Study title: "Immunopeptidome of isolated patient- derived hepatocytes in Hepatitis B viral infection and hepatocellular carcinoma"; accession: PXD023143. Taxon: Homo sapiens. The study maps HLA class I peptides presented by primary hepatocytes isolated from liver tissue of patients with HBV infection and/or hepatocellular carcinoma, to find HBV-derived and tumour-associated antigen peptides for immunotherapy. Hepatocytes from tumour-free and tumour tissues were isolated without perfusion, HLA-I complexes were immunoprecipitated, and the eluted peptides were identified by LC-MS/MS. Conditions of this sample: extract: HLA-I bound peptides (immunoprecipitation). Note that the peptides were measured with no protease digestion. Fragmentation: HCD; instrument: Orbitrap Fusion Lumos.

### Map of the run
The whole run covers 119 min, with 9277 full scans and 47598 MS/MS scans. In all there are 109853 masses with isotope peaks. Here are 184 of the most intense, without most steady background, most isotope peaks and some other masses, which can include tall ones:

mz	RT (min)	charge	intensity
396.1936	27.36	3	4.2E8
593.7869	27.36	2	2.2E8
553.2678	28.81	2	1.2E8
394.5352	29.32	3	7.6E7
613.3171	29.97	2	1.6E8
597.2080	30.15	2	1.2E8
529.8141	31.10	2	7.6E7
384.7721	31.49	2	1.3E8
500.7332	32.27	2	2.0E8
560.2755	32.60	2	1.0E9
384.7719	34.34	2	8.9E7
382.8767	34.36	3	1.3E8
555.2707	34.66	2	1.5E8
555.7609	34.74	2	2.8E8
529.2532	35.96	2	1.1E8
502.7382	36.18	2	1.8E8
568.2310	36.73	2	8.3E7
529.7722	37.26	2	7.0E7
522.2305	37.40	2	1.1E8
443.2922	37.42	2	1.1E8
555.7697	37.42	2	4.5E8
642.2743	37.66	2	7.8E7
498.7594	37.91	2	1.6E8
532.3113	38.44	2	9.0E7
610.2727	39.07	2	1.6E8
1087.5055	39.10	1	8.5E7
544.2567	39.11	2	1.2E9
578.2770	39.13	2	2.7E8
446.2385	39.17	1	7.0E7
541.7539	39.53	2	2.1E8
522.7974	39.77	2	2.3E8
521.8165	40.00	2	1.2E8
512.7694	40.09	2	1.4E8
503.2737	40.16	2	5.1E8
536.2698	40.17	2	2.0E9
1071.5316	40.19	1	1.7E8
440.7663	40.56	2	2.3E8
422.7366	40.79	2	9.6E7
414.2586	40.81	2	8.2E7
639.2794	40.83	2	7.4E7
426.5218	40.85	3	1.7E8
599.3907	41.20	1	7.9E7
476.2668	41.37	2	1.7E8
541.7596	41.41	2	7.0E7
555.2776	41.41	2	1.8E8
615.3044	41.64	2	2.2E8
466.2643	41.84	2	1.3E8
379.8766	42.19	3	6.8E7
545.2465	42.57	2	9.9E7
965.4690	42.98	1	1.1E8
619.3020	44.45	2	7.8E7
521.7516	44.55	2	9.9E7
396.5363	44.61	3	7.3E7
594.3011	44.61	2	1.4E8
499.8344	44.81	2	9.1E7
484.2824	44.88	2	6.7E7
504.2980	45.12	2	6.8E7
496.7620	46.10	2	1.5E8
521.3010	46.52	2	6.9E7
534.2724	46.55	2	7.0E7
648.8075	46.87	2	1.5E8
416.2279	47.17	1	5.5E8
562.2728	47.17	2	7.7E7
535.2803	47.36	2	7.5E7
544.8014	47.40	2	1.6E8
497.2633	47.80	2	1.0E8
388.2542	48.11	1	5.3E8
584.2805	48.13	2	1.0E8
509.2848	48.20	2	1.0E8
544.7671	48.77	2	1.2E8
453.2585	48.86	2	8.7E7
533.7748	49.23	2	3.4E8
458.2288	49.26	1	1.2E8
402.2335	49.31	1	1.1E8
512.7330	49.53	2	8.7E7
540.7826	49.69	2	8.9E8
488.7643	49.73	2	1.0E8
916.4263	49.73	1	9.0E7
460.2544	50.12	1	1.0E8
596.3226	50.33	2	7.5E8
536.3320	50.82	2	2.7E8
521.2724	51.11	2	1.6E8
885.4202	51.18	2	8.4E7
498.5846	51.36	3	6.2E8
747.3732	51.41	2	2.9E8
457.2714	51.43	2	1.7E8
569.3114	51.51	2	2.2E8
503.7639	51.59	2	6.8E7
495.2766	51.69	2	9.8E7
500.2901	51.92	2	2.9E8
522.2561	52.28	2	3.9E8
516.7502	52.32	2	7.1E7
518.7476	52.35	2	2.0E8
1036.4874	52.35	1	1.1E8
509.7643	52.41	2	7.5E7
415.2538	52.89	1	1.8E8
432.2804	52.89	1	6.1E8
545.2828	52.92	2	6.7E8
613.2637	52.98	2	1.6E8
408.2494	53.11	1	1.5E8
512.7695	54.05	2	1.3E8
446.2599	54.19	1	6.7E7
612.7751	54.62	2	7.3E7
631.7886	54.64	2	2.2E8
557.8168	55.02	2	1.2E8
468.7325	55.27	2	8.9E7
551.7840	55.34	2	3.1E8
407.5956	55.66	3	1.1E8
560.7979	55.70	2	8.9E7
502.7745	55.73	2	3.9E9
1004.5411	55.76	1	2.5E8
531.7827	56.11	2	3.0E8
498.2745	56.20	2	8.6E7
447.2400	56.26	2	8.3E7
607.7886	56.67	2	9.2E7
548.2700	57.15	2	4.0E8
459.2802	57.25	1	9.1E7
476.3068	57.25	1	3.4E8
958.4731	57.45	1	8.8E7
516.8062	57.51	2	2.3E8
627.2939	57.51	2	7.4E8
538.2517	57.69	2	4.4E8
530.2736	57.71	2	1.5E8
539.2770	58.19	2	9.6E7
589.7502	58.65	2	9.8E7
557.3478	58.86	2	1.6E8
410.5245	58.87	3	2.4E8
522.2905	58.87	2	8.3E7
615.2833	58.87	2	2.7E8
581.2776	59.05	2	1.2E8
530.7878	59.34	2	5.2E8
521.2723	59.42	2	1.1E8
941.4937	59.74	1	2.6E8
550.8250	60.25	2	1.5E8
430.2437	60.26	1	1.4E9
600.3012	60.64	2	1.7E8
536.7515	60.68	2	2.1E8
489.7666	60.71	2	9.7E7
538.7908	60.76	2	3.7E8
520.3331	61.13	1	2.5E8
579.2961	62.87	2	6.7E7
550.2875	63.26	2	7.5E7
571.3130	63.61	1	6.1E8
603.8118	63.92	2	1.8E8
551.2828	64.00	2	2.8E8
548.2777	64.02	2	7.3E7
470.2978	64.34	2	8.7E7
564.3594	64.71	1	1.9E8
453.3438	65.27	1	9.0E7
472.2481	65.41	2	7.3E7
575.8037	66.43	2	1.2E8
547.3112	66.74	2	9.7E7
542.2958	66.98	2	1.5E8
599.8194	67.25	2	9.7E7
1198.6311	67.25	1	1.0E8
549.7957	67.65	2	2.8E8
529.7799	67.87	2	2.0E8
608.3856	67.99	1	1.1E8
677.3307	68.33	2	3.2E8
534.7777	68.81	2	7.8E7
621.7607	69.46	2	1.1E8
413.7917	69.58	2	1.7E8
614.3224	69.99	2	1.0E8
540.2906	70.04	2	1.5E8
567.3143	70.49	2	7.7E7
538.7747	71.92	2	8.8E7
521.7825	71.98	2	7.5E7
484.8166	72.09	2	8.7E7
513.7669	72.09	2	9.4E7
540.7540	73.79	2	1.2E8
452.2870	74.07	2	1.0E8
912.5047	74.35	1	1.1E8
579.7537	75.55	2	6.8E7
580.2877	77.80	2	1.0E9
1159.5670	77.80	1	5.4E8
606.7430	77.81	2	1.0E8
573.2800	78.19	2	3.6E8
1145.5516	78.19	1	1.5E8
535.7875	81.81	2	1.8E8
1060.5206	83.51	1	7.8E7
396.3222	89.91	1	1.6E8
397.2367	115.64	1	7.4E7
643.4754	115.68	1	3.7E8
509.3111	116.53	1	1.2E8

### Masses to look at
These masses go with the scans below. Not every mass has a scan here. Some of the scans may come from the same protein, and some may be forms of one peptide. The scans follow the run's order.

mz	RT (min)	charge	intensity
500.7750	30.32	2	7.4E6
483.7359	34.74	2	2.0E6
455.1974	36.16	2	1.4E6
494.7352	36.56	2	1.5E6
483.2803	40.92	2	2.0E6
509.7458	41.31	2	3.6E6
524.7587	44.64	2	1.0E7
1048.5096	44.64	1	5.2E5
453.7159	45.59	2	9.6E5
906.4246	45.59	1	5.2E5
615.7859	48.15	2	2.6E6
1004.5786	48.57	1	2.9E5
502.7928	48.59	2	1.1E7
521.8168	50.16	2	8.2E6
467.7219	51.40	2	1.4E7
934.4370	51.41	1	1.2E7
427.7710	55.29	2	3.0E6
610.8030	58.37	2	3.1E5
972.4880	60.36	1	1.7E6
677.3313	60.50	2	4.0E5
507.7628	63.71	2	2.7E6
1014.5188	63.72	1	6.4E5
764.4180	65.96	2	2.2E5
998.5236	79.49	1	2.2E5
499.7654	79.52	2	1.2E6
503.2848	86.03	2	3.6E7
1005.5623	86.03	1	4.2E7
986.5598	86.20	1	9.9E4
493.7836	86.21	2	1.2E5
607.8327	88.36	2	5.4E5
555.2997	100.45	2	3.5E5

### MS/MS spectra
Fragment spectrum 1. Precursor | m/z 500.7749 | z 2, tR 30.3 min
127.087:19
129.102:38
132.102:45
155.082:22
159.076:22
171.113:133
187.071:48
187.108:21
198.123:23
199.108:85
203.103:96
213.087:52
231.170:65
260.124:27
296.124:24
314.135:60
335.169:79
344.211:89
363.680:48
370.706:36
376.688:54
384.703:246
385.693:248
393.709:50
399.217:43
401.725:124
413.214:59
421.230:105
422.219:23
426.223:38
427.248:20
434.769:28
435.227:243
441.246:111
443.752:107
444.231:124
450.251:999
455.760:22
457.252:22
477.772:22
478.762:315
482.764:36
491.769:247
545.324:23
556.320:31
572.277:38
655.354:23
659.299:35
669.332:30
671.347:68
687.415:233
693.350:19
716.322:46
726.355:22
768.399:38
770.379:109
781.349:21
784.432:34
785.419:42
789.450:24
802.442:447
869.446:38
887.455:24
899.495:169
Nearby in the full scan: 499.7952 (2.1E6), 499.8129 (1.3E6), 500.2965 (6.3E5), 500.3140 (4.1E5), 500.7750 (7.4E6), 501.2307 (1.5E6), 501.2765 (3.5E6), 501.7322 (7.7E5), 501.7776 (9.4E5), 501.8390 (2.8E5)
Matches:
#1 TPDGRKDVL	99%
From: Glycerol-3-phosphate acyltransferase 1, mitochondrial (GPAM, Q9HCL2)
Fragment annotation: 132.102 y1 | 231.170 y2 | 687.415 y6 | 344.211 y6 2+ | 802.442 y7 | 401.725 y7 2+ | 899.495 y8 | 450.251 y8 2+ | 199.108 b2 | 314.135 b3 | 655.354 b6 | 770.379 b7 | 385.693 b7 2+ | 869.446 b8 | 435.227 b8 2+ | 784.432 y7-H2O | 785.419 y7-NH3 | 441.246 y8-H2O 2+ | 296.124 b3-H2O | 376.688 b7-H2O 2+ | 426.223 b8-H2O 2+ | 171.113 a2 | 491.769 p-H2O 2+ | 213.087 internal PD | 457.252 internal DGRK | 669.332 internal PDGRKD

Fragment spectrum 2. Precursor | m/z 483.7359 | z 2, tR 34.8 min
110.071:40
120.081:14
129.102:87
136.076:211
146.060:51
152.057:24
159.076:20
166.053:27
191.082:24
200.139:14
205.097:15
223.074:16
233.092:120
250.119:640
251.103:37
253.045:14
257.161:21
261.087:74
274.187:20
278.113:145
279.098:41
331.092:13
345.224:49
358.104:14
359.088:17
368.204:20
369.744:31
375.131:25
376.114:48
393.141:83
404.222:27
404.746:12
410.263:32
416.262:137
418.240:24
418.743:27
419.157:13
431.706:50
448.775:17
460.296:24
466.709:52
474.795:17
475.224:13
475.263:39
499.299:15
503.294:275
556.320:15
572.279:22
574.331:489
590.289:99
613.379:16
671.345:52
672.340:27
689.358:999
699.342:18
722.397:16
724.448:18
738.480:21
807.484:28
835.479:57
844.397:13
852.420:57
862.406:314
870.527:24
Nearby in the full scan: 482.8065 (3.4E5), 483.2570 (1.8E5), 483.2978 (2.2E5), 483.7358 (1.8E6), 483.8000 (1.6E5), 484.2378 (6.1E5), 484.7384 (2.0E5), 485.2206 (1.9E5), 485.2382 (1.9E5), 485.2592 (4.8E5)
Matches:
#1 NYDASAARV	99%
From: Gamma-aminobutyric acid receptor subunit beta-1 (GABRB1, P18505) (or a close relative)
Fragment annotation: 274.187 y2 | 345.224 y3 | 416.262 y4 | 503.294 y5 | 574.331 y6 | 689.358 y7 | 852.420 y8 | 278.113 b2 | 393.141 b3 | 257.161 y2-NH3 | 556.320 y6-H2O | 671.345 y7-H2O | 261.087 b2-NH3 | 375.131 b3-H2O | 376.114 b3-NH3 | 250.119 a2 | 475.224 p-NH3 2+ | 159.076 internal AS | 251.103 internal YD-CO | 279.098 internal YD | 136.076 Y immonium

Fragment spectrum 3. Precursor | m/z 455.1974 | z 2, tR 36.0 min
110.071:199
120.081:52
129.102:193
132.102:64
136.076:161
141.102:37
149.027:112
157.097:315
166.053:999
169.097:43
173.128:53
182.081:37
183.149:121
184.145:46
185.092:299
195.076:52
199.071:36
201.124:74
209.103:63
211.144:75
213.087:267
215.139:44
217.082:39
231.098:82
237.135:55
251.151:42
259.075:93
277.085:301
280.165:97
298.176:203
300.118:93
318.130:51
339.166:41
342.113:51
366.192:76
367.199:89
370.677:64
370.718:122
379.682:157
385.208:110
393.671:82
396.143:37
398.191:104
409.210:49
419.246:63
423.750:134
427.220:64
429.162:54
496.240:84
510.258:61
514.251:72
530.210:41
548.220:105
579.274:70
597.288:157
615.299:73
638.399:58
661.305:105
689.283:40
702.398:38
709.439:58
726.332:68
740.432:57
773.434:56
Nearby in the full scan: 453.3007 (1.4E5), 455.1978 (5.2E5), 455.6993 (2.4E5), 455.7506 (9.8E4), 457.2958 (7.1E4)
Matches:
#1 SPLSETEM[Oxidation]	99%
From: Microtubule-associated protein 4 (MAP4, P27816)
Fragment annotation: 166.053 y1 | 396.143 y3 | 185.092 b2 | 298.176 b3 | 385.208 b4 | 514.251 b5 | 615.299 b6 | 231.098 y2-CH4SO | 277.085 y2-H2O | 548.220 y5-CH4SO | 661.305 y6-CH4SO | 280.165 b3-H2O | 367.199 b4-H2O | 496.240 b5-H2O | 597.288 b6-H2O | 726.332 b7-H2O | 157.097 a2 | 173.128 internal LS-CO | 183.149 internal PL-CO | 199.071 internal SE-H2O | 201.124 internal LS | 211.144 internal PL | 217.082 internal SE | 300.118 internal SET-H2O | 318.130 internal SET | 427.220 internal PLSE

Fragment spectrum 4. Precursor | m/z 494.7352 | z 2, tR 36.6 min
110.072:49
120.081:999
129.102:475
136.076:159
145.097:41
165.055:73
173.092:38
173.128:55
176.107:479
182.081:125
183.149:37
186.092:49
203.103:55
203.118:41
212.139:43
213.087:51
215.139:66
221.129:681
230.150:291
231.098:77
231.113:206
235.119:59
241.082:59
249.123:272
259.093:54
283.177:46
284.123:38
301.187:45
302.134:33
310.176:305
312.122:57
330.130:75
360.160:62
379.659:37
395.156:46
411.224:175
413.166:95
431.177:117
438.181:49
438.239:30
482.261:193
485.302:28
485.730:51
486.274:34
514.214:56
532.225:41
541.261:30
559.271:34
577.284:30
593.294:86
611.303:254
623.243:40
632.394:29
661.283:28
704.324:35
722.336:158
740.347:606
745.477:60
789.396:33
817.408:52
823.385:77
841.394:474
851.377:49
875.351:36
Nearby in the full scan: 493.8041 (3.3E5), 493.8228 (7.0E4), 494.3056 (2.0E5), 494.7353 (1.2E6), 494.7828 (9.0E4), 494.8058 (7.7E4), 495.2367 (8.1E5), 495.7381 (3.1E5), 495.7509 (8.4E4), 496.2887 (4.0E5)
Matches:
#1 FTEEATKY	99%
From: Apolipoprotein L3 (APOL3, O95236)
Fragment annotation: 182.081 y1 | 310.176 y2 | 411.224 y3 | 482.261 y4 | 611.303 y5 | 740.347 y6 | 841.394 y7 | 249.123 b2 | 593.294 y5-H2O | 722.336 y6-H2O | 823.385 y7-H2O | 231.113 b2-H2O | 360.160 b3-H2O | 661.283 b6-H2O | 221.129 a2 | 485.730 p-H2O 2+ | 145.097 internal AT-CO | 173.092 internal AT | 203.103 internal TE-CO | 212.139 internal TK-H2O | 213.087 internal TE-H2O | 230.150 internal TK | 231.098 internal TE | 241.082 internal EE-H2O | 259.093 internal EE | 283.177 internal ATK-H2O | 284.123 internal EAT-H2O | 301.187 internal ATK | 302.134 internal EAT | 330.130 internal EEA | 431.177 internal TEEA | 120.081 F immonium | 136.076 Y immonium

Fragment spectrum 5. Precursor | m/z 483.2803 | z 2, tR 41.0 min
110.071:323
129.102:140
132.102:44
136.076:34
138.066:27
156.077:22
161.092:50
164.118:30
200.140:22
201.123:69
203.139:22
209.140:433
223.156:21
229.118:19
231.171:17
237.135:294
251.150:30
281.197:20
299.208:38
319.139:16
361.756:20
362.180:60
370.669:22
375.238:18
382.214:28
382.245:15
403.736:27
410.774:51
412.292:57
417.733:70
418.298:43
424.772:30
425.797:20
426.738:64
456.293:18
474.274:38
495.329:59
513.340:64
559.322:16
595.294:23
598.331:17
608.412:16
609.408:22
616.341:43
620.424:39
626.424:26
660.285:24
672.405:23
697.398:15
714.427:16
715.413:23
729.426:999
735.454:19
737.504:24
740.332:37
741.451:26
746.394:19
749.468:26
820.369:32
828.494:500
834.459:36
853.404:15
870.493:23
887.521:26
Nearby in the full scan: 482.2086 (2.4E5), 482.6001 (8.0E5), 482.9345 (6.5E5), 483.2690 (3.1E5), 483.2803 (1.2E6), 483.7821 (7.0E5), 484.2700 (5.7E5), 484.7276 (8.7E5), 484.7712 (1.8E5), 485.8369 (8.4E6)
Matches:
#1 HVGLREAAL	99%
From: Protein Atg16l2 (ATG16L2, Q8NAA4)
Fragment annotation: 132.102 y1 | 203.139 y2 | 559.322 y5 | 672.405 y6 | 729.426 y7 | 828.494 y8 | 237.135 b2 | 382.214 b7 2+ | 834.459 b8 | 417.733 b8 2+ | 746.394 b7-NH3 | 209.140 a2 | 474.274 p-H2O 2+ | 110.071 H immonium

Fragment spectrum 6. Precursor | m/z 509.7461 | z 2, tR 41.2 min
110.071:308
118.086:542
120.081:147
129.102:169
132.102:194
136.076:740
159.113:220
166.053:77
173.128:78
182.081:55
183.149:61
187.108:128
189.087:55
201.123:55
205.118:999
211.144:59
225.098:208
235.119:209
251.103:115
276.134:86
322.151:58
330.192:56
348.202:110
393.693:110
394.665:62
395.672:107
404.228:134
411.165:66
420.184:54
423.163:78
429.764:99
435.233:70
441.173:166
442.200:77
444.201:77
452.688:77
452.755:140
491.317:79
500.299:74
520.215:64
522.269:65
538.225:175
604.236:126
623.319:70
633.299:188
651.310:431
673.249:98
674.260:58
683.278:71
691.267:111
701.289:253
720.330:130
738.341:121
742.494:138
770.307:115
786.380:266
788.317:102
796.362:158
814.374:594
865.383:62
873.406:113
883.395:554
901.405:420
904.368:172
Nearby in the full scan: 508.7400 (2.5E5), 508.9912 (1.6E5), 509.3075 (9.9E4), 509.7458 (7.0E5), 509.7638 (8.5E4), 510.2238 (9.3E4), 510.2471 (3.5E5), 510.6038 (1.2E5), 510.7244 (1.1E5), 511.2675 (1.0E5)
Matches:
#1 LPHSSEYSV	99%
From: Glycerol-3-phosphate acyltransferase 1, mitochondrial (GPAM, Q9HCL2)
Fragment annotation: 118.086 y1 | 205.118 y2 | 211.144 b2 | 348.202 b3 | 435.233 b4 | 522.269 b5 | 651.310 b6 | 814.374 b7 | 901.405 b8 | 187.108 y2-H2O | 395.672 y7-H2O 2+ | 444.201 y8-H2O 2+ | 330.192 b3-H2O | 633.299 b6-H2O | 796.362 b7-H2O | 883.395 b8-H2O | 442.200 b8-H2O 2+ | 183.149 a2 | 623.319 a6 | 786.380 a7 | 873.406 a8 | 225.098 internal HS | 235.119 internal PH | 251.103 internal YS | 322.151 internal PHS | 441.173 internal HSSE | 538.225 internal PHSSE | 701.289 internal PHSSEY | 110.071 H immonium | 136.076 Y immonium

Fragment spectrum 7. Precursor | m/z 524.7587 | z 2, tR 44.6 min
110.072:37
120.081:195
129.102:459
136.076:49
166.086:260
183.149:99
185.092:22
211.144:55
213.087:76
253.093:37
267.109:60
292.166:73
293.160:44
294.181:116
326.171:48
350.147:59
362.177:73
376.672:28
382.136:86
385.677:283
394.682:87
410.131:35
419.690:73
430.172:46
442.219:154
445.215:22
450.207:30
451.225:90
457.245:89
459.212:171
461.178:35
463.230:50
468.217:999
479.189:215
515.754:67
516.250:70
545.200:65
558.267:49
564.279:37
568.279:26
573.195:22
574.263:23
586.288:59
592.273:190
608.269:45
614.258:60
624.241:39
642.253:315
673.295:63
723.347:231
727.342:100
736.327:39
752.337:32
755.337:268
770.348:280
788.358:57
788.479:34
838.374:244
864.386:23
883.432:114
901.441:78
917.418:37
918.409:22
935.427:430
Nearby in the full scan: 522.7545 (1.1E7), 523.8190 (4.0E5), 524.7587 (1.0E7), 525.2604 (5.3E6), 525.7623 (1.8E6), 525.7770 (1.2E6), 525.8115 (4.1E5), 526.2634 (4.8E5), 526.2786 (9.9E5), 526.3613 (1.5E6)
Matches:
#1 LPDHEYKF	99%
From: Myosin light chain kinase, smooth muscle (MYLK, Q15746)
Fragment annotation: 166.086 y1 | 294.181 y2 | 457.245 y3 | 586.288 y4 | 723.347 y5 | 362.177 y5 2+ | 838.374 y6 | 419.690 y6 2+ | 935.427 y7 | 468.217 y7 2+ | 211.144 b2 | 326.171 b3 | 463.230 b4 | 592.273 b5 | 755.337 b6 | 883.432 b7 | 442.219 b7 2+ | 568.279 y4-H2O | 917.418 y7-H2O | 459.212 y7-H2O 2+ | 574.263 b5-H2O | 183.149 a2 | 564.279 a5 | 727.342 a6 | 515.754 p-H2O 2+ | 516.250 p-NH3 2+ | 185.092 internal PD-CO | 213.087 internal PD | 253.093 internal DH | 267.109 internal HE | 292.166 internal YK | 350.147 internal PDH | 382.136 internal DHE | 430.172 internal HEY | 479.189 internal PDHE | 545.200 internal DHEY | 558.267 internal HEYK | 642.253 internal PDHEY | 770.348 internal PDHEYK | 110.072 H immonium | 120.081 F immonium | 136.076 Y immonium

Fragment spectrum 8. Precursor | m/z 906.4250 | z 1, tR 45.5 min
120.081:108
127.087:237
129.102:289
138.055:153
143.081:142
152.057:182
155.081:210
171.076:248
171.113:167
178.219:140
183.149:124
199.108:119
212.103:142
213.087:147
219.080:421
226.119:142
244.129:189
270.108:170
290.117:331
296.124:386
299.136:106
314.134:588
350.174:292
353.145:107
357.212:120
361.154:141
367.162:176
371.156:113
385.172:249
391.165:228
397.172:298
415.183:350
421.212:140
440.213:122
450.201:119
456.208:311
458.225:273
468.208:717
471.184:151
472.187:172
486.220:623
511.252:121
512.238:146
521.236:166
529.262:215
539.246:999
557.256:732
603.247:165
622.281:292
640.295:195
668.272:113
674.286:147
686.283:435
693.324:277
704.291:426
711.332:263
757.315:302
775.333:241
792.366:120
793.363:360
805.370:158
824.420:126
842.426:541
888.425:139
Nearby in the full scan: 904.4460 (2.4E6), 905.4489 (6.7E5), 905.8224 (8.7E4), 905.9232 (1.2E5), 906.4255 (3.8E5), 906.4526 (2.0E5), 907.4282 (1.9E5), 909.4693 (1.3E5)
Matches:
#1 TPDTAAM[Oxidation]AL	99%
From: Gamma-soluble NSF attachment protein (NAPG, Q99747)
Fragment annotation: 350.174 y3 | 421.212 y4 | 805.370 y8 | 199.108 b2 | 314.134 b3 | 415.183 b4 | 486.220 b5 | 557.256 b6 | 704.291 b7 | 775.333 b8 | 357.212 y4-CH4SO | 397.172 b4-H2O | 468.208 b5-H2O | 539.246 b6-H2O | 640.295 b7-CH4SO | 686.283 b7-H2O | 711.332 b8-CH4SO | 757.315 b8-H2O | 171.113 a2 | 458.225 a5 | 529.262 a6 | 842.426 p-CH4SO | 143.081 internal AA | 213.087 internal PD | 219.080 internal AM[Oxidation] | 226.119 internal TAA-H2O | 244.129 internal TAA | 290.117 internal AAM[Oxidation] | 361.154 internal AAM[Oxidation]A | 385.172 internal PDTA | 391.165 internal TAAM[Oxidation] | 456.208 internal PDTAA | 603.247 internal PDTAAM[Oxidation]

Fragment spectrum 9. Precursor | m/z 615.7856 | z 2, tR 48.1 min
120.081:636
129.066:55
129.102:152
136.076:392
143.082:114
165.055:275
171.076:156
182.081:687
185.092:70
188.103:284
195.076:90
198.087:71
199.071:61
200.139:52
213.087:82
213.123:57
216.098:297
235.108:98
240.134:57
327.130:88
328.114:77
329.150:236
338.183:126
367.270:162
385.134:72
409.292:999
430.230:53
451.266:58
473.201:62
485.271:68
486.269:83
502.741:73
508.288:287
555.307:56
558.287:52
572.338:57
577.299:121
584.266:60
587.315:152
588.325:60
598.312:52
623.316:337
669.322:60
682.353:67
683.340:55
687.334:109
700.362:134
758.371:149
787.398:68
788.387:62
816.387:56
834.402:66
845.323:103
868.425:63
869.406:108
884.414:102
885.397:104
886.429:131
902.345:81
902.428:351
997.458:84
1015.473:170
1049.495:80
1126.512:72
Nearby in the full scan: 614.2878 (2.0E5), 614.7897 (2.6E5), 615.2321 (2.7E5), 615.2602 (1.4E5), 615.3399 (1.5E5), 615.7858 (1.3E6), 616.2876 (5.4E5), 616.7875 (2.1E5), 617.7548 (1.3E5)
Matches:
#1 NTEQKVSDFY	99%
From: Myosin light chain kinase, smooth muscle (MYLK, Q15746)
Fragment annotation: 182.081 y1 | 329.150 y2 | 758.371 y6 | 886.429 y7 | 1015.473 y8 | 216.098 b2 | 473.201 b4 | 700.362 b6 | 787.398 b7 | 902.428 b8 | 1049.495 b9 | 868.425 y7-H2O | 869.406 y7-NH3 | 997.458 y8-H2O | 198.087 b2-H2O | 199.071 b2-NH3 | 327.130 b3-H2O | 328.114 b3-NH3 | 584.266 b5-NH3 | 682.353 b6-H2O | 683.340 b6-NH3 | 884.414 b8-H2O | 885.397 b8-NH3 | 188.103 a2 | 430.230 internal KVSD | 485.271 internal EQKV | 120.081 F immonium | 136.076 Y immonium

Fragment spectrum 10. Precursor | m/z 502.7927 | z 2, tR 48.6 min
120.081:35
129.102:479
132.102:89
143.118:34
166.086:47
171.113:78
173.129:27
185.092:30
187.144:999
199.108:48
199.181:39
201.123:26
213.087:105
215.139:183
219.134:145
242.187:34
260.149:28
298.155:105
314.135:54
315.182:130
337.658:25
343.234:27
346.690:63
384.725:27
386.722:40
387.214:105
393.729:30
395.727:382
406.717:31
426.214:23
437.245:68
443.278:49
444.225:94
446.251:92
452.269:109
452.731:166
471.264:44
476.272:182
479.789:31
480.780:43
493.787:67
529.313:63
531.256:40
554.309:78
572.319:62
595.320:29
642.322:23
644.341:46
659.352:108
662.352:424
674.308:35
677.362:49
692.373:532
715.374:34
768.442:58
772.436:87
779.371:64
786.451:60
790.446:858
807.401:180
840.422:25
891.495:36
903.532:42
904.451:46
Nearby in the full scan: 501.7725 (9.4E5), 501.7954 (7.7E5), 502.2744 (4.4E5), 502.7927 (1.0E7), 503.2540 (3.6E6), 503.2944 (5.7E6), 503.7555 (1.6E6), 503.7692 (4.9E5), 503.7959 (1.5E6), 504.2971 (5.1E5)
Matches:
#1 TLKWKESL	99%
From: Glycerol-3-phosphate acyltransferase 1, mitochondrial (GPAM, Q9HCL2)
Fragment annotation: 132.102 y1 | 219.134 y2 | 476.272 y4 | 662.352 y5 | 790.446 y6 | 395.727 y6 2+ | 903.532 y7 | 452.269 y7 2+ | 215.139 b2 | 343.234 b3 | 529.313 b4 | 786.451 b6 | 393.729 b6 2+ | 437.245 b7 2+ | 201.123 y2-H2O | 644.341 y5-H2O | 772.436 y6-H2O | 386.722 y6-H2O 2+ | 387.214 y6-NH3 2+ | 768.442 b6-H2O | 384.725 b6-H2O 2+ | 187.144 a2 | 493.787 p-H2O 2+ | 242.187 internal LK | 315.182 internal KW | 426.214 internal WKE-H2O | 443.278 internal KWK | 444.225 internal WKE | 531.256 internal WKES | 572.319 internal KWKE
Further peaks fit a co-eluting peptide: TPDPSRSVF, charge 2, m/z 503.25; its peaks: 166.086 y1 | 199.108 b2 | 314.135 b3 | 595.320 y5 | 692.373 y6 | 807.401 y7 | 840.422 b8 | 904.451 y8

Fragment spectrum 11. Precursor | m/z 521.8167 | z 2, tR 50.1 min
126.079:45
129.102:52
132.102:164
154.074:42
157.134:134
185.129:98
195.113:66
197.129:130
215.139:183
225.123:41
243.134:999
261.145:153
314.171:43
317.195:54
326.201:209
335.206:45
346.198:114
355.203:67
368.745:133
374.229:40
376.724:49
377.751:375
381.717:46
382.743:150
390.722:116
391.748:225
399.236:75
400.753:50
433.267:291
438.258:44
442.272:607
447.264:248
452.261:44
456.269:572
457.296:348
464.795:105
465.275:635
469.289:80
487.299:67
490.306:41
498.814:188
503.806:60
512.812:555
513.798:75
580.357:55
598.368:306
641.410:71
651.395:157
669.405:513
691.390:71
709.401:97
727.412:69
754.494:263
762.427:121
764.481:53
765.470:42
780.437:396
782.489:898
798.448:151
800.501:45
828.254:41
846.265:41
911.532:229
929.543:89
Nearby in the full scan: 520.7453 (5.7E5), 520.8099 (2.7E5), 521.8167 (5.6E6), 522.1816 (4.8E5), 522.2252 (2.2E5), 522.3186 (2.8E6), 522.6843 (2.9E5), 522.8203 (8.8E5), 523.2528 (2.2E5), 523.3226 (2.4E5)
Matches:
#1 ELRAKALEL	99%
From: Apolipoprotein L6 (APOL6, Q9BWW8)
Fragment annotation: 132.102 y1 | 261.145 y2 | 374.229 y3 | 800.501 y7 | 400.753 y7 2+ | 457.296 y8 2+ | 243.134 b2 | 399.236 b3 | 598.368 b5 | 669.405 b6 | 335.206 b6 2+ | 782.489 b7 | 391.748 b7 2+ | 911.532 b8 | 456.269 b8 2+ | 225.123 b2-H2O | 452.261 b4-H2O | 580.357 b5-H2O | 651.395 b6-H2O | 326.201 b6-H2O 2+ | 764.481 b7-H2O | 765.470 b7-NH3 | 382.743 b7-H2O 2+ | 447.264 b8-H2O 2+ | 215.139 a2 | 641.410 a6 | 754.494 a7 | 512.812 p-H2O 2+ | 157.134 internal AL-CO | 185.129 internal AL | 314.171 internal ALE

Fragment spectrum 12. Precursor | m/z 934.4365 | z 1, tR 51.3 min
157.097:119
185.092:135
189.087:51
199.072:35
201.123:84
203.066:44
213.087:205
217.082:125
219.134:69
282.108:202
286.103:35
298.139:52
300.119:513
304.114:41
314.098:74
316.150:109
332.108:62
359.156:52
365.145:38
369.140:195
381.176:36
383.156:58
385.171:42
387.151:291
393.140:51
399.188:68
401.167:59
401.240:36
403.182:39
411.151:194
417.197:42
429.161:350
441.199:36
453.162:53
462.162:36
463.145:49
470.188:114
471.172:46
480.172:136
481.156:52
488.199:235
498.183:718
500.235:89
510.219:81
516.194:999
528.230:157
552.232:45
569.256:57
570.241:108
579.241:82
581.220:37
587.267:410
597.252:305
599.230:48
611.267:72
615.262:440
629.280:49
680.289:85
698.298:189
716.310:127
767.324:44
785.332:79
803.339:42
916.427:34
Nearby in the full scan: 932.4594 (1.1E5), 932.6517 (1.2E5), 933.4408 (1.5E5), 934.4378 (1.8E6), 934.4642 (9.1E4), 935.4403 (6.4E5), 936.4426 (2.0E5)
Matches:
#1 SPDSEVTSL	98%
From: Zinc finger CCHC domain-containing protein 8 (ZCCHC8, Q6NZY4)
Fragment annotation: 219.134 y2 | 185.092 b2 | 300.119 b3 | 387.151 b4 | 516.194 b5 | 615.262 b6 | 716.310 b7 | 803.339 b8 | 201.123 y2-H2O | 401.240 y4-H2O | 369.140 b4-H2O | 498.183 b5-H2O | 597.252 b6-H2O | 698.298 b7-H2O | 785.332 b8-H2O | 157.097 a2 | 359.156 a4 | 488.199 a5 | 587.267 a6 | 916.427 p-H2O | 189.087 internal TS | 199.072 internal SE-H2O | 203.066 internal DS | 213.087 internal PD | 217.082 internal SE | 298.139 internal SEV-H2O | 314.098 internal DSE-H2O | 316.150 internal SEV | 332.108 internal DSE | 417.197 internal SEVT | 429.161 internal PDSE | 528.230 internal PDSEV | 629.280 internal PDSEVT

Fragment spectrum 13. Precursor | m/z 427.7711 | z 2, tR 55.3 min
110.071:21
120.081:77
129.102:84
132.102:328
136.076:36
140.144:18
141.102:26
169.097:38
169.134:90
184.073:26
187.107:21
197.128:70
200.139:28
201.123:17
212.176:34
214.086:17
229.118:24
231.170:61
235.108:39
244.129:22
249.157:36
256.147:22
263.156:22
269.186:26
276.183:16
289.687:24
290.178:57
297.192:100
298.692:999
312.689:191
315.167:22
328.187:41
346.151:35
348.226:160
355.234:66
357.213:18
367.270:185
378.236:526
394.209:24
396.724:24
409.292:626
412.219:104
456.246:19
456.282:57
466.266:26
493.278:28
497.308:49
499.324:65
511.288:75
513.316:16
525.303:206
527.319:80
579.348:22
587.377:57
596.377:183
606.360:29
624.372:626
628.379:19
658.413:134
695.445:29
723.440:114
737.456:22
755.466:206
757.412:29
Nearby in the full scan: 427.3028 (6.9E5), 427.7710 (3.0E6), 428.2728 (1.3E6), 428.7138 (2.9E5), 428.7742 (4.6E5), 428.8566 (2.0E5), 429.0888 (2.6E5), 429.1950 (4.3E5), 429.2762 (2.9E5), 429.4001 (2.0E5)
Matches:
#1 VPAKDLVL	99%
From: Microtubule-associated protein 4 (MAP4, P27816)
Fragment annotation: 132.102 y1 | 231.170 y2 | 587.377 y5 | 658.413 y6 | 755.466 y7 | 378.236 y7 2+ | 197.128 b2 | 511.288 b5 | 256.147 b5 2+ | 624.372 b6 | 312.689 b6 2+ | 723.440 b7 | 737.456 y7-H2O | 493.278 b5-H2O | 606.360 b6-H2O | 169.134 a2 | 596.377 a6 | 695.445 a7 | 297.192 internal PAK | 315.167 internal AKD | 328.187 internal DLV | 357.213 internal KDL | 412.219 internal PAKD | 456.282 internal KDLV | 525.303 internal PAKDL

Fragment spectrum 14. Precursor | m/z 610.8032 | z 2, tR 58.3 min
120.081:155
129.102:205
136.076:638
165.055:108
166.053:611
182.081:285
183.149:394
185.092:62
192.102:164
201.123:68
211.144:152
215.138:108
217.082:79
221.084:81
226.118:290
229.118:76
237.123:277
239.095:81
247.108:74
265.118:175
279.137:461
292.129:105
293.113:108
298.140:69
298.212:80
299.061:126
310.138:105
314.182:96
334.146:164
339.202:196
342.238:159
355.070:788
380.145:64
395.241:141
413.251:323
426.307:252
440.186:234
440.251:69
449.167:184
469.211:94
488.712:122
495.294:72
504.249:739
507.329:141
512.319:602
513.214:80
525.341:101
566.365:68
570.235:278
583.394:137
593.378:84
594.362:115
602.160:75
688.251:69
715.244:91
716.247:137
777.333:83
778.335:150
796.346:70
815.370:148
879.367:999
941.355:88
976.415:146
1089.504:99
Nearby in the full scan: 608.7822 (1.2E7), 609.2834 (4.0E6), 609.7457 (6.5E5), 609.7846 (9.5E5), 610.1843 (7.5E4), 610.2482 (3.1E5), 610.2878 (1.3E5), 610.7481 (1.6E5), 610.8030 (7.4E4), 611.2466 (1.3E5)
Matches:
#1 HVEM[Oxidation]GPPDPIL	99%
From: Aspartate aminotransferase, mitochondrial (GOT2, P00505)
Fragment annotation: 342.238 y3 | 513.214 b4 | 570.235 b5 | 334.146 b6 2+ | 879.367 b8 | 440.186 b8 2+ | 976.415 b9 | 488.712 b9 2+ | 1089.504 b10 | 815.370 b8-CH4SO

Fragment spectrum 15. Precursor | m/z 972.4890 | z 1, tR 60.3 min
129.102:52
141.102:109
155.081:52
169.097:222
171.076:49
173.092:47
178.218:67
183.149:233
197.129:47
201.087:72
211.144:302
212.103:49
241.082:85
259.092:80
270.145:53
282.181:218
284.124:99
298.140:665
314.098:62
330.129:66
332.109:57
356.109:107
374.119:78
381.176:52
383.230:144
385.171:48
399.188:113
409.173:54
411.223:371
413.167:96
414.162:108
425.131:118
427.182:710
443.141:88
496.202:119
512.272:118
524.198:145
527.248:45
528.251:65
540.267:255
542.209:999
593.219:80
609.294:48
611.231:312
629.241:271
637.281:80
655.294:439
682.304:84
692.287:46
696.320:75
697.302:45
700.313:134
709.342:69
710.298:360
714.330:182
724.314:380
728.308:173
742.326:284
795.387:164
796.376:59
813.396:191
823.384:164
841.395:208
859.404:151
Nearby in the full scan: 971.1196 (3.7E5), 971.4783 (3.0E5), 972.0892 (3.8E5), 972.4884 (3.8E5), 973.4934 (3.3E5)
Matches:
#1 LPAEEDSVL	99%
From: Microtubule-associated protein 4 (MAP4, P27816)
Fragment annotation: 859.404 y8 | 211.144 b2 | 282.181 b3 | 411.223 b4 | 540.267 b5 | 655.294 b6 | 742.326 b7 | 841.395 b8 | 637.281 b6-H2O | 724.314 b7-H2O | 823.384 b8-H2O | 183.149 a2 | 383.230 a4 | 512.272 a5 | 714.330 a7 | 813.396 a8 | 298.140 internal PAE | 314.098 internal EDS-H2O | 330.129 internal AEE | 332.109 internal EDS | 356.109 internal EED-H2O | 374.119 internal EED | 427.182 internal PAEE | 542.209 internal PAEED | 629.241 internal PAEEDS

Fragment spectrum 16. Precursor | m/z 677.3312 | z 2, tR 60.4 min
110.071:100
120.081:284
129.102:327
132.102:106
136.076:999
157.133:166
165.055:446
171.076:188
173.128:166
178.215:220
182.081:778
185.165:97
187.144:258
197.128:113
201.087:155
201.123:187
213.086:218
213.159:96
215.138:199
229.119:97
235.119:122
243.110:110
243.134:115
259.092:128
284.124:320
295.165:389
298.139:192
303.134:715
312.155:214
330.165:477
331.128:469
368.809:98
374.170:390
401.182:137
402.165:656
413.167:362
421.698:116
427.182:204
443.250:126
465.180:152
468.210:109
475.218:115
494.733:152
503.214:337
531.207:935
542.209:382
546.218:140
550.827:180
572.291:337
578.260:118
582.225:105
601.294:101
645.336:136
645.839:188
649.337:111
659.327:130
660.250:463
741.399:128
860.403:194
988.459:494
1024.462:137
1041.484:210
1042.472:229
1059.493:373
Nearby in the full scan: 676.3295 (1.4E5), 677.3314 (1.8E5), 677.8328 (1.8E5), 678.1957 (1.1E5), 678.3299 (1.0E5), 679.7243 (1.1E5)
Matches:
#1 LTDIESSNQALY	99%
From: Gamma-secretase-activating protein (GSAP, A4D1B5)
Fragment annotation: 182.081 y1 | 295.165 y2 | 215.138 b2 | 330.165 b3 | 443.250 b4 | 572.291 b5 | 659.327 b6 | 860.403 b8 | 988.459 b9 | 1059.493 b10 | 197.128 b2-H2O | 312.155 b3-H2O | 1041.484 b10-H2O | 1042.472 b10-NH3 | 187.144 a2 | 136.076 Y immonium

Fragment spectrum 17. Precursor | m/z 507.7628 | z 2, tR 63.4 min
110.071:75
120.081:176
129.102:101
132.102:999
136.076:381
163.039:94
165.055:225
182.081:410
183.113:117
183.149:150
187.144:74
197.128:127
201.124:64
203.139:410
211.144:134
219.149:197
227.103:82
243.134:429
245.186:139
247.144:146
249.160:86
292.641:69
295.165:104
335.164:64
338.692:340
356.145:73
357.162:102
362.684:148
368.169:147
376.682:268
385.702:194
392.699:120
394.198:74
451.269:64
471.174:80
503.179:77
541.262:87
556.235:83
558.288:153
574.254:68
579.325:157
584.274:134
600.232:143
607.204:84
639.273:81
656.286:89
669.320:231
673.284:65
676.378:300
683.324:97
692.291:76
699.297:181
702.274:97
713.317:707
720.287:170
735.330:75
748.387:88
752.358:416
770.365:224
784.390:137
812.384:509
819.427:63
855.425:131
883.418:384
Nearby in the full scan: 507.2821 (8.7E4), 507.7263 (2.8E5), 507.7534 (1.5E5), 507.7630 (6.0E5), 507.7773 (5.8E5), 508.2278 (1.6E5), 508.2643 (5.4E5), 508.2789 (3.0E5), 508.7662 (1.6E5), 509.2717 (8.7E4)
Matches:
#1 LPPEM[Oxidation]EVAL	99%
From: Microtubule-associated protein 4 (MAP4, P27816)
Fragment annotation: 132.102 y1 | 203.139 y2 | 211.144 b2 | 584.274 b5 | 713.317 b6 | 812.384 b7 | 883.418 b8 | 748.387 b7-CH4SO | 819.427 b8-CH4SO | 183.149 a2 | 784.390 a7 | 855.425 a8 | 503.179 internal PEM[Oxidation]E | 600.232 internal PPEM[Oxidation]E | 673.284 internal PEM[Oxidation]EVA | 699.297 internal PPEM[Oxidation]EV

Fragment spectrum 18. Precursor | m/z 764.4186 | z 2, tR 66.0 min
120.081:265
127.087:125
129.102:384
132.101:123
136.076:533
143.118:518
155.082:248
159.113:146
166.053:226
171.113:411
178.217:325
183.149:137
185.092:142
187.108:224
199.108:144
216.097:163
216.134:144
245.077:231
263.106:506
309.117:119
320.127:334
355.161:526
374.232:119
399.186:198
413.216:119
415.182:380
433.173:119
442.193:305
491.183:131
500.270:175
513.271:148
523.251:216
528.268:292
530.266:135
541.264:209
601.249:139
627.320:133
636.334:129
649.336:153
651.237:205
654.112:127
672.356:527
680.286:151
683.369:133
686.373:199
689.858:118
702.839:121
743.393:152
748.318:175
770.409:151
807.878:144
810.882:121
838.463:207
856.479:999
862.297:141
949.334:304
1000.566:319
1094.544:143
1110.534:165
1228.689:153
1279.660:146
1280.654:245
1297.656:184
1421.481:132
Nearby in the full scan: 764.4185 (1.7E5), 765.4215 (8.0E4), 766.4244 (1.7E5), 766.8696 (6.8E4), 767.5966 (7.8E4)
Matches:
#1 AVEDISKIPEQSVL	99%
From: Aspartate aminotransferase, mitochondrial (GOT2, P00505)
Fragment annotation: 132.101 y1 | 672.356 y6 | 1000.566 y9 | 1228.689 y11 | 171.113 b2 | 415.182 b4 | 528.268 b5 | 743.393 b7 | 856.479 b8 | 1297.656 b12 | 649.336 b12 2+ | 838.463 b8-H2O | 1279.660 b12-H2O | 689.858 b13-H2O 2+ | 143.118 a2 | 500.270 a5 | 355.161 internal PEQ | 442.193 internal PEQS | 541.264 internal PEQSV

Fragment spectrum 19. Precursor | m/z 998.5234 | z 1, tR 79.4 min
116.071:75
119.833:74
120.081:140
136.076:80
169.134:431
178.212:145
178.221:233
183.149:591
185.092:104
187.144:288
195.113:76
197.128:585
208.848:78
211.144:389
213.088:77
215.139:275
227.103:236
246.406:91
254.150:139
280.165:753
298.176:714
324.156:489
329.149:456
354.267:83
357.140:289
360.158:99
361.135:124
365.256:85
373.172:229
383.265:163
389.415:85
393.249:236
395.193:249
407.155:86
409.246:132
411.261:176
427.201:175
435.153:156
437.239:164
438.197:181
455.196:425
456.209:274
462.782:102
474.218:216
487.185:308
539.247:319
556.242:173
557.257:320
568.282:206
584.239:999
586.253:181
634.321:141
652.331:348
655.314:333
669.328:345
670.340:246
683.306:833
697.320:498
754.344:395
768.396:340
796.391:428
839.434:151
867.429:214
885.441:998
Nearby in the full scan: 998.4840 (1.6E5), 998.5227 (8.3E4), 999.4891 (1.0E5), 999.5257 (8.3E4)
Relative to scan 17, the neutral mass is about 15.99 Da lighter. Recurring here: that scan's b2. Shifted by that mass: that scan's b5 to 568.282, b6 to 697.320, b7 to 796.391, b8 to 867.429.
Matches:
#1 LPPEMEVAL	99%
From: Microtubule-associated protein 4 (MAP4, P27816)
Fragment annotation: 885.441 y8 | 211.144 b2 | 437.239 b4 | 568.282 b5 | 697.320 b6 | 796.391 b7 | 867.429 b8 | 183.149 a2 | 409.246 a4 | 669.328 a6 | 768.396 a7 | 839.434 a8

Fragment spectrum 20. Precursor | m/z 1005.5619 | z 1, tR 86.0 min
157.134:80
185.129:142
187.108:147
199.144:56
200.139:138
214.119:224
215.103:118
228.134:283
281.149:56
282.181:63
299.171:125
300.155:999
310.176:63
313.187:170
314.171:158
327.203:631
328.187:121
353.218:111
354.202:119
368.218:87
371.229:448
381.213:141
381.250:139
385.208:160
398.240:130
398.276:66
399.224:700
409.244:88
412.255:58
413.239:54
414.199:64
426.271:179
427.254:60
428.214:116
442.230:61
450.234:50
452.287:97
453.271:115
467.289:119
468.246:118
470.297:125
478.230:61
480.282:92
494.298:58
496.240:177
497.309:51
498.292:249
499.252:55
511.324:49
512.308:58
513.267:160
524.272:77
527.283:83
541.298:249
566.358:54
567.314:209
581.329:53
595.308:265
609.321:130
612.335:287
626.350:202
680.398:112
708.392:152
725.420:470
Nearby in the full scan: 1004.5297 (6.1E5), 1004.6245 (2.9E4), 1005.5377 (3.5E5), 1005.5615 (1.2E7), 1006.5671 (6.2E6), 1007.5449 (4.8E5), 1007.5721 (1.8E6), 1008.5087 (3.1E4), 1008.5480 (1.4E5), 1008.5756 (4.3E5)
Matches:
#1 ALDVVNLVY	98%
From: Apolipoprotein L3 (APOL3, O95236)
Fragment annotation: 281.149 y2 | 185.129 b2 | 300.155 b3 | 399.224 b4 | 498.292 b5 | 612.335 b6 | 725.420 b7 | 381.213 b4-H2O | 480.282 b5-H2O | 595.308 b6-NH3 | 708.392 b7-NH3 | 157.134 a2 | 371.229 a4 | 470.297 a5 | 313.187 internal VVN | 314.171 internal DVV | 327.203 internal VNL | 328.187 internal LDV | 426.271 internal VVNL | 427.254 internal LDVV | 428.214 internal DVVN

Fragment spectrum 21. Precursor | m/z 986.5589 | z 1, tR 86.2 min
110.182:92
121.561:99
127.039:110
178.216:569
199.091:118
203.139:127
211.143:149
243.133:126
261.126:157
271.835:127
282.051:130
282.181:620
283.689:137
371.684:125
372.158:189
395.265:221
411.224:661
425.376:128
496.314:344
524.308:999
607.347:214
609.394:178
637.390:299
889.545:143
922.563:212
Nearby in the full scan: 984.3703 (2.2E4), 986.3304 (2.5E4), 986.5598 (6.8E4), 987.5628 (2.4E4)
Matches:
#1 IPALELM[Oxidation]AL	99%
From: cGMP-inhibited 3',5'-cyclic phosphodiesterase 3A (PDE3A, Q14432) (or a close relative)
Fragment annotation: 203.139 y2 | 211.143 b2 | 282.181 b3 | 395.265 b4 | 524.308 b5 | 637.390 b6 | 496.314 a5 | 609.394 a6 | 922.563 p-CH4SO | 411.224 internal PALE

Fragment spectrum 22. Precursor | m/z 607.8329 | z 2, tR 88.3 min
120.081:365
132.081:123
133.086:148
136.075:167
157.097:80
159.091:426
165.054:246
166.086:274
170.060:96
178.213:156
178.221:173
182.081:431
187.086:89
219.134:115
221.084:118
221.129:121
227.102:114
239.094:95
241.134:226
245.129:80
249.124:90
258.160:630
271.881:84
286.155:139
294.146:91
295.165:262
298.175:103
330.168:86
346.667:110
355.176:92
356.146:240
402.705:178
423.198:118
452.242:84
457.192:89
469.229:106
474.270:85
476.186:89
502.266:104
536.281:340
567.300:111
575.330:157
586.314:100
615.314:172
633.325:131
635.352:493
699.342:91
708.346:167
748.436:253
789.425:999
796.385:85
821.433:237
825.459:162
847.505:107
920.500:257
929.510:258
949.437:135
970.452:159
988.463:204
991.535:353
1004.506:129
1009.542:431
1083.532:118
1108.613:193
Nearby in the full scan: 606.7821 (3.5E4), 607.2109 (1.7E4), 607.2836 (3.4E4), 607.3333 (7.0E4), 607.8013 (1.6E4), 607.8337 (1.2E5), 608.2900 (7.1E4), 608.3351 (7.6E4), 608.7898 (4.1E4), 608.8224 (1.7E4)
Matches:
#1 WVDVAHLVLY	99%
From: PHD finger protein 1 (PHF1, O43189)
Fragment annotation: 182.081 y1 | 295.165 y2 | 929.510 y8 | 286.155 b2 | 708.346 b6 | 821.433 b7 | 920.500 b8 | 258.160 a2 | 423.198 internal DVAH | 136.075 Y immonium | 159.091 W immonium

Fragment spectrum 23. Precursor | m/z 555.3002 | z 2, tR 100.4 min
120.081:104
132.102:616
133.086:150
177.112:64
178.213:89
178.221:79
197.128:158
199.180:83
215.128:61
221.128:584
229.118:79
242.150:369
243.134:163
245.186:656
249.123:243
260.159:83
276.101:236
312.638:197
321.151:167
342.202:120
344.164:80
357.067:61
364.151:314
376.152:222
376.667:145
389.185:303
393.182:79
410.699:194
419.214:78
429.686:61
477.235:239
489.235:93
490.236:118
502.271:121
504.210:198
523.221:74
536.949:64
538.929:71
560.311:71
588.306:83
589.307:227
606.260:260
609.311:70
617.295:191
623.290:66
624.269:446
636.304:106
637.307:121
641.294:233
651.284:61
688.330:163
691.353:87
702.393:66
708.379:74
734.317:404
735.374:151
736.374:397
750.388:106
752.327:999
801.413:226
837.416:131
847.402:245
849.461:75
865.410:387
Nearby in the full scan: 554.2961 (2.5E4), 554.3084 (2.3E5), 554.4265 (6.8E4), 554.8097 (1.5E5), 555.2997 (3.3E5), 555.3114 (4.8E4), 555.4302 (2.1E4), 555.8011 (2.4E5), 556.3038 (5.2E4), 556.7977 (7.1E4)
Matches: no reliable match

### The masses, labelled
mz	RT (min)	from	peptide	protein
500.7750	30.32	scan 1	TPDGRKDVL	GPAM
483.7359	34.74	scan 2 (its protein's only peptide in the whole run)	NYDASAARV	GABRB1 (or a close relative) (rests on one peptide)
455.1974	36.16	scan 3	SPLSETEM[Oxidation]	MAP4
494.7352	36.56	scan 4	FTEEATKY	APOL3
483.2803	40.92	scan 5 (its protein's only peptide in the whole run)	HVGLREAAL	ATG16L2 (rests on one peptide)
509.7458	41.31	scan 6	LPHSSEYSV	GPAM
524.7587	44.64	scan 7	LPDHEYKF	MYLK
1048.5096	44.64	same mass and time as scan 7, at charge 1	LPDHEYKF	MYLK
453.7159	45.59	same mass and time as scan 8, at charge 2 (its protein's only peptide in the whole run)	TPDTAAM[Oxidation]AL	NAPG (rests on one peptide)
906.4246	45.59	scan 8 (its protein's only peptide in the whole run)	TPDTAAM[Oxidation]AL	NAPG (rests on one peptide)
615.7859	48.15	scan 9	NTEQKVSDFY	MYLK
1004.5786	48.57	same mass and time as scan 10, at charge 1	TLKWKESL	GPAM
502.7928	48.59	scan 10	TLKWKESL	GPAM
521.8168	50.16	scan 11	ELRAKALEL	APOL6
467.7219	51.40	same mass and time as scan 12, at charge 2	SPDSEVTSL	ZCCHC8
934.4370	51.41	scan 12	SPDSEVTSL	ZCCHC8
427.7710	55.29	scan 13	VPAKDLVL	MAP4
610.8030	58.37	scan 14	HVEM[Oxidation]GPPDPIL	GOT2
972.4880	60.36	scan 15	LPAEEDSVL	MAP4
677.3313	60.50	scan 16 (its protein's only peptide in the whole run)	LTDIESSNQALY	GSAP (rests on one peptide)
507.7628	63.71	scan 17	LPPEM[Oxidation]EVAL	MAP4
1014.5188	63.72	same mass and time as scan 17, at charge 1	LPPEM[Oxidation]EVAL	MAP4
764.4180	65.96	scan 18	AVEDISKIPEQSVL	GOT2
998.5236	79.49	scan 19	LPPEMEVAL	MAP4
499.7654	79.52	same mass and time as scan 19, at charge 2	LPPEMEVAL	MAP4
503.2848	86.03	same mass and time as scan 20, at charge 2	ALDVVNLVY	APOL3
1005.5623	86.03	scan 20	ALDVVNLVY	APOL3
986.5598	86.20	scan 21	IPALELM[Oxidation]AL	PDE3A (or a close relative)
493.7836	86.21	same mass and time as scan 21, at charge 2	IPALELM[Oxidation]AL	PDE3A (or a close relative)
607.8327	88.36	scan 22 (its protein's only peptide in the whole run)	WVDVAHLVLY	PHF1 (rests on one peptide)
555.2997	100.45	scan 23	unassigned	-

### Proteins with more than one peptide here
- Scans 1, 6 and 10: 3 peptides of Glycerol-3-phosphate acyltransferase 1, mitochondrial (GPAM, Q9HCL2). These scans cover residues 16-24, 48-55 and 283-291 of its 828 residues.
- Scans 3, 13, 15, 17 and 19: 4 peptides of Microtubule-associated protein 4 (MAP4, P27816). These scans cover residues 405-412, 507-514, 536-544 and 637-645 of its 1152 residues.
- Scans 4 and 20: 2 peptides of Apolipoprotein L3 (APOL3, O95236). These scans cover residues 79-86 and 350-358 of its 402 residues.
- Scans 7 and 9: 2 peptides of Myosin light chain kinase, smooth muscle (MYLK, Q15746). These scans cover residues 1395-1402 and 1455-1464 of its 1914 residues.
- Scans 14 and 18: 2 peptides of Aspartate aminotransferase, mitochondrial (GOT2, P00505). These scans cover residues 35-45 and 194-207 of its 430 residues.